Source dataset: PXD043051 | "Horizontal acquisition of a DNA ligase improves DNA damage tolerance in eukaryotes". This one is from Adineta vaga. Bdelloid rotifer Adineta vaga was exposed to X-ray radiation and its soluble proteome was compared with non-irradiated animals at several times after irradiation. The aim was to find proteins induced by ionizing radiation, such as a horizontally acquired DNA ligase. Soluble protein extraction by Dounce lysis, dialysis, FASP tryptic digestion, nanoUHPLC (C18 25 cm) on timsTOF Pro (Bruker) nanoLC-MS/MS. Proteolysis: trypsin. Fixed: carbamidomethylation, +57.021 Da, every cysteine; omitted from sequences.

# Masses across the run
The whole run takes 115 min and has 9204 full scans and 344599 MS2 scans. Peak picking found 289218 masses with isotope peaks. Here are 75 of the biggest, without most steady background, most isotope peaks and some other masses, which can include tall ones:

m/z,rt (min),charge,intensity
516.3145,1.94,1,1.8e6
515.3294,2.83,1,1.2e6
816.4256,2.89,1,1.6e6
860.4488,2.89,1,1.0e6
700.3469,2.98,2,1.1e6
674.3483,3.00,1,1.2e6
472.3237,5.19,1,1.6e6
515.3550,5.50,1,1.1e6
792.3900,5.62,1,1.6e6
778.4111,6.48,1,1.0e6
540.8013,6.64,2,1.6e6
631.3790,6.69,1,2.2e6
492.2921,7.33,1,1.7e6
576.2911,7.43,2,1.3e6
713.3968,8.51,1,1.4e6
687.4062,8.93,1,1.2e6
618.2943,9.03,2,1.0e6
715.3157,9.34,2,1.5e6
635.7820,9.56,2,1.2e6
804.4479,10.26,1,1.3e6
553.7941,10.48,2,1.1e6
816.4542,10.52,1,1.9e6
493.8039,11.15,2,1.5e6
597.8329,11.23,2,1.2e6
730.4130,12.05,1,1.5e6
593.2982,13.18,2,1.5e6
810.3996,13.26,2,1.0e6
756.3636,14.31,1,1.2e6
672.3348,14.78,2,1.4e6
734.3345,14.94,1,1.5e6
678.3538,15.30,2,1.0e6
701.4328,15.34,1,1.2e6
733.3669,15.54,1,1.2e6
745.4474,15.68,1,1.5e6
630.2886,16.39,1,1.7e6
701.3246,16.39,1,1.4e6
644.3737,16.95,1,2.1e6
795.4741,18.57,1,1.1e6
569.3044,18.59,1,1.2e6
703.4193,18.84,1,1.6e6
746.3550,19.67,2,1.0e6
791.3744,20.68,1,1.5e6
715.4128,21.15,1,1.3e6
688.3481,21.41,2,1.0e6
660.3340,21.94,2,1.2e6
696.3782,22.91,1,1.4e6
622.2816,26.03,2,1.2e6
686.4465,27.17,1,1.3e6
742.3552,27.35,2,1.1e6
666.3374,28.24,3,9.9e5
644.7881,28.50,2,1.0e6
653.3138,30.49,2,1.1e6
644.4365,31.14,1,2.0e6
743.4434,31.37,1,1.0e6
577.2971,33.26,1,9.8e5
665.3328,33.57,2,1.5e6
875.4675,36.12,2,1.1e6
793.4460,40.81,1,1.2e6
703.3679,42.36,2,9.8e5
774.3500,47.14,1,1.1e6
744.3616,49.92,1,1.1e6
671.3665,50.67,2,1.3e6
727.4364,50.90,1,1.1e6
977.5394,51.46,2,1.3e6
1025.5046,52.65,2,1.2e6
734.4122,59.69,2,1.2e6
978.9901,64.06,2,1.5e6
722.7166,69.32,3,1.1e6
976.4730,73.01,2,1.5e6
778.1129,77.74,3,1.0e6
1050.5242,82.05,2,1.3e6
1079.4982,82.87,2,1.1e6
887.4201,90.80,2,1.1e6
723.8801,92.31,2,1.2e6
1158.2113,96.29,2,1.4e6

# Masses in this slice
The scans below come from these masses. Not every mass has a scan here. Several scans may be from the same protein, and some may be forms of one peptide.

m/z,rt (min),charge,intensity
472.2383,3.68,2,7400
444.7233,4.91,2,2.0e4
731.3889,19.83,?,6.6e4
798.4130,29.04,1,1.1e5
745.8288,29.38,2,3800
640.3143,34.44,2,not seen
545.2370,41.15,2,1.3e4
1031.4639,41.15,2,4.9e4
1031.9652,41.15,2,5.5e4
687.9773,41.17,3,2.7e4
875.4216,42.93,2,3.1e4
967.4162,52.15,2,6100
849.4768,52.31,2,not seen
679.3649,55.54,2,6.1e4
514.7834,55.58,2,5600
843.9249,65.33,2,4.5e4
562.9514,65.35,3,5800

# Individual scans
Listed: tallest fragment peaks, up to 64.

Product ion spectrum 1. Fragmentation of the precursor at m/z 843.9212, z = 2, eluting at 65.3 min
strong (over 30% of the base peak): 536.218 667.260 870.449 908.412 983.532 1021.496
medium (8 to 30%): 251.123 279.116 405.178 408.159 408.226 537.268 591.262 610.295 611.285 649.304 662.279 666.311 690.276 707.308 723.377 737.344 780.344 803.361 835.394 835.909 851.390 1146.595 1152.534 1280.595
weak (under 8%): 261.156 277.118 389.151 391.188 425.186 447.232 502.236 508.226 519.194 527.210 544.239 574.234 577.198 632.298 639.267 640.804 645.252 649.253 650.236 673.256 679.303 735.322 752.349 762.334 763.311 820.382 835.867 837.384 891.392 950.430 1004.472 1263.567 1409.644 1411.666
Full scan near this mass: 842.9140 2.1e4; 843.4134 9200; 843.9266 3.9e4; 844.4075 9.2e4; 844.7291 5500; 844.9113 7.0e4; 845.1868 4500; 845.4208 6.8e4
ID: RPFGVGFLM(+15.99)AGFDEK - possible, 55%; alternatively another sequence or form - possible, 45%
Identified fragments: 391.188 y3; 666.311 y6; 835.394 precursor-NH3++; 908.412 y8-H2O; 1411.666 b13
Looks chimeric with: MFEQMIGNAEEFNK [z=2] - 261.156 y2; 279.116 b2; 408.159 b3; 408.226 y3; 536.218 b4; 537.268 y4; 667.260 b5; 737.344 y6; 780.344 b6; 851.390 y7; 1021.496 y9; 1152.534 y10; 1280.595 y11; 1409.644 y12

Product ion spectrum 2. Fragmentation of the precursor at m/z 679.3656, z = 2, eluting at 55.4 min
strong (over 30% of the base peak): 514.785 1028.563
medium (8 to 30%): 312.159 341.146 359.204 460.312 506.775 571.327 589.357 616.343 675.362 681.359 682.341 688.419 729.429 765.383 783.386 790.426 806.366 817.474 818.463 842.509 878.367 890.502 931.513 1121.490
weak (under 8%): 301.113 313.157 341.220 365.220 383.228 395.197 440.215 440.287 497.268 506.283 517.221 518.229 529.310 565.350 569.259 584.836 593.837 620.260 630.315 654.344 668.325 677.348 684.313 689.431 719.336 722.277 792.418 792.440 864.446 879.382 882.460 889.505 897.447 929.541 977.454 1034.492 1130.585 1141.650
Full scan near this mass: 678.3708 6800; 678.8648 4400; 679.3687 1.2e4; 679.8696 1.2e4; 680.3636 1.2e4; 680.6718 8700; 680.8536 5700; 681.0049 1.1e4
ID: DTLPNEVELTVK - confident, 99%
Identified fragments: 312.159 b3-H2O; 341.146 int(PNE); 440.215 int(PNEV); 460.312 y4; 514.785 y9++; 569.259 int(PNEVE); 571.327 y10++; 589.357 y5; 682.341 int(PNEVEL); 688.419 y6; 817.474 y7; 931.513 y8; 1028.563 y9; 1141.650 y10

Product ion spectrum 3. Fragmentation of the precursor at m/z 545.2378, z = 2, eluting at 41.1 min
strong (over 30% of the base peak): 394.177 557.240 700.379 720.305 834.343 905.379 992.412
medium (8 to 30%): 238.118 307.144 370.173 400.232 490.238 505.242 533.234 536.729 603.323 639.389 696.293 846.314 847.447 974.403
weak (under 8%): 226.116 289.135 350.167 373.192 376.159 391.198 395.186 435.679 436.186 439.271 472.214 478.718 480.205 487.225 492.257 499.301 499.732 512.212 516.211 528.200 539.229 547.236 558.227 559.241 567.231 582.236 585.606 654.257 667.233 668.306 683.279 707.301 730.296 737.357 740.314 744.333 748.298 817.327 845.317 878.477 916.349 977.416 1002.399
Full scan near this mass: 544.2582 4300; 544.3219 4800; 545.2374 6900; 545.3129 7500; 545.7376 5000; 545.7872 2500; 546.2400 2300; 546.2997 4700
ID: PSANYYSCK - confident, 99%
Identified fragments: 238.118 b3-H2O; 289.135 y2-H2O; 307.144 y2; 370.173 b4; 376.159 y3-H2O; 394.177 y3; 505.242 a5; 512.212 int(ANYY); 516.211 b5-NH3; 533.234 b5; 536.729 precursor-NH3++; 539.229 y4-H2O; 557.240 y4; 668.306 a6; 696.293 b6; 720.305 y5; 817.327 y6-NH3; 834.343 y6; 905.379 y7; 974.403 y8-H2O; 992.412 y8

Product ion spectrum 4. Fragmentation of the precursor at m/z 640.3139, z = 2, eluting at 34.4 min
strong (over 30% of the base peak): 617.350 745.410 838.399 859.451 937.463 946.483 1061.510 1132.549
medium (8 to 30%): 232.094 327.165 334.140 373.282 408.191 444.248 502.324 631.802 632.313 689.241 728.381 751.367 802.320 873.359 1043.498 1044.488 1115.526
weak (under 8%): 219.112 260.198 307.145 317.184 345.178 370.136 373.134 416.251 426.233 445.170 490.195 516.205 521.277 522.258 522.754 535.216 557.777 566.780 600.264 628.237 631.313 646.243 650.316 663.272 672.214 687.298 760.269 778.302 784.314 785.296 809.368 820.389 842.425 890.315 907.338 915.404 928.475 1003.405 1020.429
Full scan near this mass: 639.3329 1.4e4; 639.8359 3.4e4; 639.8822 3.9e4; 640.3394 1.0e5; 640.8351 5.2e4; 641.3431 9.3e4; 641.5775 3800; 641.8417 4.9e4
ID: FADSNQDELIK - confident, 99%
Identified fragments: 219.112 b2; 260.198 y2; 334.140 b3; 373.134 int(QDE); 373.282 y3; 445.170 int(DSNQ); 502.324 y4; 522.258 y9-H2O++; 535.216 b5; 557.777 y10-H2O++; 566.780 y10++; 617.350 y5; 631.313 precursor-H2O++; 631.802 precursor-NH3++; 646.243 b6-NH3; 663.272 b6; 728.381 y6-NH3; 745.410 y6; 778.302 b7; 842.425 y7-NH3; 859.451 y7; 890.315 b8-NH3; 907.338 b8; 928.475 y8-H2O; 946.483 y8; 1003.405 b9-NH3; 1020.429 b9; 1043.498 y9-H2O; 1044.488 y9-NH3; 1061.510 y9; 1115.526 y10-NH3; 1132.549 y10

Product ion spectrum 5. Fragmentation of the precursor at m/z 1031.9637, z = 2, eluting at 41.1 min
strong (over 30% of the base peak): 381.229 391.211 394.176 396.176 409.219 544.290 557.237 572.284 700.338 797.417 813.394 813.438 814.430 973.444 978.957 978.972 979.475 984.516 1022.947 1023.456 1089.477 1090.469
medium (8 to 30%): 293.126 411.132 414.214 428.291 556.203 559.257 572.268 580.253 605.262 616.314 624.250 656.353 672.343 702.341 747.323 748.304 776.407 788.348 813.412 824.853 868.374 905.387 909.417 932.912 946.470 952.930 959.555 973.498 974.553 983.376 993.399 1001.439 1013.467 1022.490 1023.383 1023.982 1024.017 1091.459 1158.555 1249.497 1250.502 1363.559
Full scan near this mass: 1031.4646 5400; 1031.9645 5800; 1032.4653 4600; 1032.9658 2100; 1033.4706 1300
ID: GTHLYQLCPSANYYSCK picked at isotope +1 - likely, 80%; alternatively another sequence or form - unlikely, 20%
Identified fragments: 391.211 b4-H2O; 394.176 y3; 409.219 b4; 411.132 int(YSC); 414.214 int(HLY); 544.290 a5; 557.237 y4; 572.284 b5; 672.343 a6; 700.338 b6; 813.438 b7; 905.387 y7; 973.444 b8; 1022.947 precursor-NH3++; 1023.456 precursor-NH3++ isotope; 1089.477 y9; 1249.497 y10; 1250.502 y10 isotope

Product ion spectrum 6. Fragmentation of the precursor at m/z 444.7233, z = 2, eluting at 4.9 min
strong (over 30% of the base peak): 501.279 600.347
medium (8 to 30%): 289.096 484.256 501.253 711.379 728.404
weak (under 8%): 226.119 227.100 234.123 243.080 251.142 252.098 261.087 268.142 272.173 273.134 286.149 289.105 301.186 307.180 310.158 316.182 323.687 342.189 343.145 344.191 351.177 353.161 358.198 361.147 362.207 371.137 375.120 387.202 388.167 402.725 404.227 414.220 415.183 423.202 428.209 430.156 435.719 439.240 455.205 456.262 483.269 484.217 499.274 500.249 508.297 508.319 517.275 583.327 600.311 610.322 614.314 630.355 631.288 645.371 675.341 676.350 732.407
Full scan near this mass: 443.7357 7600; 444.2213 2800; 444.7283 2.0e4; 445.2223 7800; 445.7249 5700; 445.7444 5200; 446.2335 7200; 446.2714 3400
ID: CQVPTQR - likely, 80%; alternatively another sequence or form - unlikely, 20%
Identified fragments: 251.142 y4++; 286.149 y2-NH3; 289.096 b2; 371.137 b3-NH3; 387.202 y3-NH3; 388.167 b3; 404.227 y3; 435.719 precursor-H2O++; 483.269 y4-H2O; 484.256 y4-NH3; 501.279 y4; 583.327 y5-NH3; 600.347 y5; 711.379 y6-NH3; 728.404 y6

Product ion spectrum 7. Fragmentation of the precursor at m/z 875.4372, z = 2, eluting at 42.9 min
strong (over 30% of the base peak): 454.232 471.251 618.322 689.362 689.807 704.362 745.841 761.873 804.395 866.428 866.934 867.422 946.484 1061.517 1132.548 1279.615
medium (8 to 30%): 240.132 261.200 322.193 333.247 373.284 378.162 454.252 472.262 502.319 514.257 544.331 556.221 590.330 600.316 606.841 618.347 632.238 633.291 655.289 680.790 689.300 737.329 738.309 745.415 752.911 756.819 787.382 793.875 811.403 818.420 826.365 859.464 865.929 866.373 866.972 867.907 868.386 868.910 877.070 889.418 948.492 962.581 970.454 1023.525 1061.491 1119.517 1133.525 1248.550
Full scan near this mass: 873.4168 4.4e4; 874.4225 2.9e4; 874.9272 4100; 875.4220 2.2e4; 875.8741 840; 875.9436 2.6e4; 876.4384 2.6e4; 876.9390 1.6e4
Relative to scan 4, this peptide measures about 470.25 Da heavier. The peaks in common include scan 4's y3, y4, y6, y7, y8, y9 and y10. Moved by the same mass: scan 4's b2 to 689.362 (b6 here), b3 to 804.395 (b7 here), b6 to 1133.525 (b10 here), b7 to 1248.550 (b11 here).
ID: NLDKFADSNQDELIK - confident, 99%
Identified fragments: 373.284 y3; 454.232 b4-NH3; 471.251 b4; 502.319 y4; 590.330 a5; 600.316 b5-H2O; 618.322 b5; 680.790 b12-NH3++; 689.300 b12++; 689.362 b6; 704.362 y12++; 737.329 b13-NH3++; 745.415 y6; 745.841 b13++; 761.873 y13++; 793.875 b14-NH3++; 804.395 b7; 818.420 y14++; 859.464 y7; 866.428 precursor-H2O++; 866.934 precursor-NH3++; 946.484 y8; 1061.517 y9; 1132.548 y10; 1133.525 b10; 1248.550 b11; 1279.615 y11

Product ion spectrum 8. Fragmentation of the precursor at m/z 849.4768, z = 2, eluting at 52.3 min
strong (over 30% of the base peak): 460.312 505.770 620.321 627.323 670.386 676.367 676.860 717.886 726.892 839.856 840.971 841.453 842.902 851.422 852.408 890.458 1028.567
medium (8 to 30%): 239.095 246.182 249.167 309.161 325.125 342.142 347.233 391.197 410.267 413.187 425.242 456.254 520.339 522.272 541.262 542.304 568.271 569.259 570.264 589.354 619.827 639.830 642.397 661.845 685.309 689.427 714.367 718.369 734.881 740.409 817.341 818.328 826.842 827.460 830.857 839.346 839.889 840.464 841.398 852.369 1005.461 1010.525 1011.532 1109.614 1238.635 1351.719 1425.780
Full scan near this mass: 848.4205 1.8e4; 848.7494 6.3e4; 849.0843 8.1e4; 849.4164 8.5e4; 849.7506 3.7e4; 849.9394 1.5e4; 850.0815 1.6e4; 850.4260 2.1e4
Compared with scan 2, the neutral mass is about 340.22 Da heavier. Recurring here: scan 2's y4, y5 and y9.
ID: ALRDTLPNEVELTVK - confident, 99%
Identified fragments: 246.182 y2; 347.233 y3; 456.254 b4; 460.312 y4; 505.770 b9++; 569.259 int(PNEVE); 589.354 y5; 619.827 b11++; 642.397 a6; 670.386 b6; 676.367 b12++; 717.886 b13-H2O++; 718.369 b13-NH3++; 726.892 b13++; 840.464 precursor-H2O++; 840.971 precursor-NH3++; 1010.525 b9; 1011.532 y9-NH3; 1028.567 y9; 1109.614 b10; 1238.635 b11; 1351.719 b12

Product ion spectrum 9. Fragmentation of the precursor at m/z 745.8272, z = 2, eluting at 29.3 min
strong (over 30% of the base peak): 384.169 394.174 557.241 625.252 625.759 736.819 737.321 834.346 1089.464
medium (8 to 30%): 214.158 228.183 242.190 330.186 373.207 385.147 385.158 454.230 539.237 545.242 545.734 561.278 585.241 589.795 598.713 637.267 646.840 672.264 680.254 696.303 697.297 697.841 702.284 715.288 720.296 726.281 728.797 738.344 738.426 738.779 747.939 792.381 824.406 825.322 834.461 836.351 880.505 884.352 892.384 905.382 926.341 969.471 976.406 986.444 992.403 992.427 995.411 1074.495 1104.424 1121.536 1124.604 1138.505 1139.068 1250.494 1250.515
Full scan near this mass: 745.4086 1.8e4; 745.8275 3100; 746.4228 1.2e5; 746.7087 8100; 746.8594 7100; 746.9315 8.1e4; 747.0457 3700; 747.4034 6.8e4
Compared with scan 3, the neutral mass is about 401.18 Da heavier. The peaks in common include that scan's y3, y4, y5, y6, y7 and y8.
ID: QLCPSANYYSCK - confident, 99%
Identified fragments: 214.158 a2; 384.169 b3-H2O; 385.158 b3-NH3; 394.174 y3; 539.237 y4-H2O; 545.242 y9++; 557.241 y4; 625.252 y10++; 625.759 y10++ isotope; 696.303 int(PSANYY); 702.284 y5-H2O; 720.296 y5; 736.819 precursor-H2O++; 737.321 precursor-NH3++; 834.346 y6; 905.382 y7; 992.403 y8; 1089.464 y9

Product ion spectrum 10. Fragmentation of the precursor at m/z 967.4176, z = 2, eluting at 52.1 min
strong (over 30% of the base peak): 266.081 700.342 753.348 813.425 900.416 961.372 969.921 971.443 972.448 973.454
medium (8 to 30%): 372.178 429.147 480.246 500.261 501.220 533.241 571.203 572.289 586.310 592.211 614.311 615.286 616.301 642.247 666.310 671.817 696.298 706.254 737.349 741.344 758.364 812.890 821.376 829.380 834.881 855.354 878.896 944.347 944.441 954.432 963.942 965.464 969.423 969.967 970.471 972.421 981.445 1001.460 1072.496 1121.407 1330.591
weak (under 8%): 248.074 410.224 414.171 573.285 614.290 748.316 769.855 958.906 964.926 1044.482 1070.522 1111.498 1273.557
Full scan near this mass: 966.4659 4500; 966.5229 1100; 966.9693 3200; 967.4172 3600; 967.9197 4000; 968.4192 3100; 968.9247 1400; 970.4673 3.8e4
ID: GTHLYQLCPSANYYSC - confident, 99%
Identified fragments: 248.074 y2-H2O; 266.081 y2; 414.171 int(YYS); 429.147 y3; 533.241 int(PSANY); 572.289 b5; 592.211 y4; 671.817 b12++; 696.298 int(PSANYY); 700.342 b6; 706.254 y5; 753.348 b13++; 813.425 b7; 834.881 b14++; 944.347 y8-NH3; 958.906 precursor-NH3++; 961.372 y8; 973.454 b8; 1070.522 b9; 1121.407 y9

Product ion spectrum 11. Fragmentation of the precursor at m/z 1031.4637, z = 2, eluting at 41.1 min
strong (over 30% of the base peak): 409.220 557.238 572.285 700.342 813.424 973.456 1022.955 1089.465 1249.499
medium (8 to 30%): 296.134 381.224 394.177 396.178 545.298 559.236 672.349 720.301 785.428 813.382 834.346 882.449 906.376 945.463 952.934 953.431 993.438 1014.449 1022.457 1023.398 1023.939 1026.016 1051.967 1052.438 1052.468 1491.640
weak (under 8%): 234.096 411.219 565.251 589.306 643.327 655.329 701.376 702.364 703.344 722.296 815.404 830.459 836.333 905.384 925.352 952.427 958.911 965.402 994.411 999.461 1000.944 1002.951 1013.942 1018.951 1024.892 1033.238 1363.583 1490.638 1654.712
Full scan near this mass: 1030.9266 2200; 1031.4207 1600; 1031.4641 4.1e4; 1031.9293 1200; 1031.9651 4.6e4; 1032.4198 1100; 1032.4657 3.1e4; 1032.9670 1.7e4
Against scan 10, the neutral mass is about 128.09 Da heavier. Shared peaks include that scan's b5, b6, b7 and b8. Shifted by that mass: that scan's y2 to 394.177 (y3 here), y3 to 557.238 (y4 here), y4 to 720.301 (y5 here), y5 to 834.346 (y6 here), y8 to 1089.465 (y9 here).
ID: GTHLYQLCPSANYYSCK - confident, 99%
Identified fragments: 296.134 b3; 381.224 a4; 394.177 y3; 409.220 b4; 557.238 y4; 572.285 b5; 672.349 a6; 700.342 b6; 720.301 y5; 785.428 a7; 813.424 b7; 834.346 y6; 905.384 y7; 945.463 a8; 952.427 y15++; 973.456 b8; 1002.951 y16++; 1022.457 precursor-H2O++; 1022.955 precursor-NH3++; 1089.465 y9; 1249.499 y10; 1490.638 y12; 1491.640 y12 isotope

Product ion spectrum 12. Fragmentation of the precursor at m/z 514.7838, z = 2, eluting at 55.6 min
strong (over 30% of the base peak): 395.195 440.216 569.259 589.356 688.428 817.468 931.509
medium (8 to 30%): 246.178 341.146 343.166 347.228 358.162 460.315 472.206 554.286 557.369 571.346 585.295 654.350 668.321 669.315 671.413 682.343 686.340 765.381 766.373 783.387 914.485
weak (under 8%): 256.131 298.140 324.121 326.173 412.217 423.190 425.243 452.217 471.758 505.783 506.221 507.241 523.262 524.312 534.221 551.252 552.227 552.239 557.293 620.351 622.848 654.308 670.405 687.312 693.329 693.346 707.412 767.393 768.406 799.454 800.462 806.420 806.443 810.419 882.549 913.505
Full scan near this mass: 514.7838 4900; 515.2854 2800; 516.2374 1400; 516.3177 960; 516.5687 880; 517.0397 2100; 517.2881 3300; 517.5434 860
Compared with scan 2, this peptide measures about 329.16 Da lighter. Shared peaks include scan 2's y4, y5, y6, y7 and y8.
ID: PNEVELTVK - confident, 99%
Identified fragments: 246.178 y2; 324.121 b3-NH3; 341.146 b3; 347.228 y3; 358.162 int(EVE); 412.217 a4; 423.190 b4-NH3; 440.216 b4; 460.315 y4; 472.206 int(NEVE); 505.783 precursor-H2O++; 551.252 b5-H2O; 552.227 b5-NH3; 569.259 b5; 571.346 y5-H2O; 589.356 y5; 654.350 a6; 670.405 y6-H2O; 682.343 b6; 688.428 y6; 765.381 b7-H2O; 766.373 b7-NH3; 783.387 b7; 799.454 y7-H2O; 817.468 y7; 913.505 y8-H2O; 914.485 y8-NH3; 931.509 y8

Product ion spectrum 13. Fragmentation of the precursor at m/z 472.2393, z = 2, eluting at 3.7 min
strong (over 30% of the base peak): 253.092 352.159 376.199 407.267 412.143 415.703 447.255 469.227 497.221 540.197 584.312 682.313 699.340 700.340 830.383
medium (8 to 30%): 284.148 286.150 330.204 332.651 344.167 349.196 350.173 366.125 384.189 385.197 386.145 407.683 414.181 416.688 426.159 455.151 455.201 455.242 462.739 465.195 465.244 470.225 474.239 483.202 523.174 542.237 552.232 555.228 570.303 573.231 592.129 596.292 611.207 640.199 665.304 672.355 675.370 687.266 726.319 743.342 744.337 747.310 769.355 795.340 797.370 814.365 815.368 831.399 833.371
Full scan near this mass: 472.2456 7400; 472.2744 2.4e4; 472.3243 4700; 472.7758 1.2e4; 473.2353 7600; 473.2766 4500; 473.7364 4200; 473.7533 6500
ID: LMDHVSNK - confident, 98%
Identified fragments: 284.148 y5-NH3++; 350.173 y6++; 352.159 int(DHV); 415.703 y7++; 447.255 y4; 483.202 int(MDHV); 497.221 b4; 584.312 y5; 596.292 b5; 665.304 b6-H2O; 682.313 y6-NH3; 699.340 y6; 797.370 b7; 830.383 y7

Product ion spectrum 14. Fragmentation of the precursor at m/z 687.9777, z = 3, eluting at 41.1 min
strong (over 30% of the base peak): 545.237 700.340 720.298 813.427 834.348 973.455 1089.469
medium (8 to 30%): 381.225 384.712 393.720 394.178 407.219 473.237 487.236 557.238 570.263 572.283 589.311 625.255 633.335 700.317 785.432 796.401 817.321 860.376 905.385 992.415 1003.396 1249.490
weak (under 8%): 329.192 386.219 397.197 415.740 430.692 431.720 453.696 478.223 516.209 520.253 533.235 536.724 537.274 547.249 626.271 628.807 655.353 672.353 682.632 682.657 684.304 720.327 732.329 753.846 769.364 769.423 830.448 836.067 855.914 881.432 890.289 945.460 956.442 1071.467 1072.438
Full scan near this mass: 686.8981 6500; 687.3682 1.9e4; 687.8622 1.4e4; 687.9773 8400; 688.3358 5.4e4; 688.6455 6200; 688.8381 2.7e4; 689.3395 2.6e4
The same neutral mass as scan 11, in a different charge state and at about the same time. Shared peaks include scan 11's b8, y3, y4, y5, y6, y7, y9 and y10.
ID: GTHLYQLCPSANYYSCK - confident, 99%
Identified fragments: 394.178 y3; 407.219 b7++; 478.223 b8-H2O++; 487.236 b8++; 533.235 int(PSANY); 536.724 y9-NH3++; 545.237 y9++; 557.238 y4; 570.263 b10-H2O++; 572.283 b5; 625.255 y10++; 700.340 b6; 720.298 y5; 785.432 a7; 796.401 b7-NH3; 813.427 b7; 817.321 y6-NH3; 834.348 y6; 905.385 y7; 945.460 a8; 956.442 b8-NH3; 973.455 b8; 992.415 y8; 1071.467 y9-H2O; 1072.438 y9-NH3; 1089.469 y9; 1249.490 y10

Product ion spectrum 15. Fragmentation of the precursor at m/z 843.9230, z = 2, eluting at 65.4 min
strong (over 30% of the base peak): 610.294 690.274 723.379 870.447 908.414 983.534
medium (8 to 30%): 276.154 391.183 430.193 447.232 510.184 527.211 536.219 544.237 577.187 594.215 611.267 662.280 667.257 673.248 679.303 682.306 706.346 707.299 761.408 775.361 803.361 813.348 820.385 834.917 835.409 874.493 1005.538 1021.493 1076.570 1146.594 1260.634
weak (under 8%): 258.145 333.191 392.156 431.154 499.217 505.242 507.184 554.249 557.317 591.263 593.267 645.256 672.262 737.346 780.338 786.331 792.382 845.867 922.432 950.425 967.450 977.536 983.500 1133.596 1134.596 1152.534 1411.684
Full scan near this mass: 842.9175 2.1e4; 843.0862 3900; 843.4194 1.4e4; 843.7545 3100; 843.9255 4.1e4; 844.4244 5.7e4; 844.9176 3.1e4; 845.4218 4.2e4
ID: RPFGVGFLMAGYDEK - confident, 99%
Identified fragments: 258.145 y2-H2O; 276.154 y2; 391.183 y3; 554.249 y4; 557.317 b5; 611.267 y5; 682.306 y6; 706.346 b13++; 761.408 b7; 813.348 y7; 834.917 precursor-H2O++; 835.409 precursor-NH3++; 874.493 b8; 908.414 y8-H2O; 977.536 a9; 1005.538 b9; 1076.570 b10; 1133.596 b11; 1411.684 b13
Looks chimeric with: MFEQMIGNAEEFNK [z=2] - 536.219 b4; 667.257 b5; 737.346 y6; 780.338 b6; 1021.493 y9; 1152.534 y10

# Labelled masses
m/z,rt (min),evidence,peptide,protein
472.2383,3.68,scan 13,LMDHVSNK,Proteasome subunit alpha type-1 (A0A813W0Y1)
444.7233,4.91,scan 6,CQVPTQR (uncertain),"Proteasome subunit alpha type-1 (A0A813W0Y1), if the peptide is right"
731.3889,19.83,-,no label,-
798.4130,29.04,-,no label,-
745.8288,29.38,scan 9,QLCPSANYYSCK,Proteasome subunit alpha type-1 (A0A813W0Y1)
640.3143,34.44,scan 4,FADSNQDELIK,Proteasome subunit alpha type-1 (A0A813W0Y1)
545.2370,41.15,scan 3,PSANYYSCK,Proteasome subunit alpha type-1 (A0A813W0Y1)
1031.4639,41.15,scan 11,GTHLYQLCPSANYYSCK,Proteasome subunit alpha type-1 (A0A813W0Y1)
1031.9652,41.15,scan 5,GTHLYQLCPSANYYSCK picked at isotope +1 (uncertain),"Proteasome subunit alpha type-1 (A0A813W0Y1), if the peptide is right"
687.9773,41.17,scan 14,GTHLYQLCPSANYYSCK,Proteasome subunit alpha type-1 (A0A813W0Y1)
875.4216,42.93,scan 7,NLDKFADSNQDELIK,Proteasome subunit alpha type-1 (A0A813W0Y1)
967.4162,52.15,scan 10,GTHLYQLCPSANYYSC,Proteasome subunit alpha type-1 (A0A813W0Y1)
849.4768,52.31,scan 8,ALRDTLPNEVELTVK,Proteasome subunit alpha type-1 (A0A813W0Y1)
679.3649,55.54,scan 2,DTLPNEVELTVK,Proteasome subunit alpha type-1 (A0A813W0Y1)
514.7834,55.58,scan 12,PNEVELTVK,Proteasome subunit alpha type-1 (A0A813W0Y1)
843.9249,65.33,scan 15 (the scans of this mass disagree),RPFGVGFLMAGYDEK,Proteasome subunit alpha type-1 (A0A813W0Y1)
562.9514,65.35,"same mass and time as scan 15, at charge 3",RPFGVGFLMAGYDEK,Proteasome subunit alpha type-1 (A0A813W0Y1)

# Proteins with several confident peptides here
- Scans 2, 3, 4, 7, 8, 9, 10, 11, 12, 13, 14 and 15: 11 peptides of Proteasome subunit alpha type-1 (EDS130_LOCUS2478, A0A813W0Y1, Adineta ricciae). These scans cover residues 108-115, 126-157, 175-189 and 194-208 of its 558 residues. Scans 1, 5 and 6 may belong here too.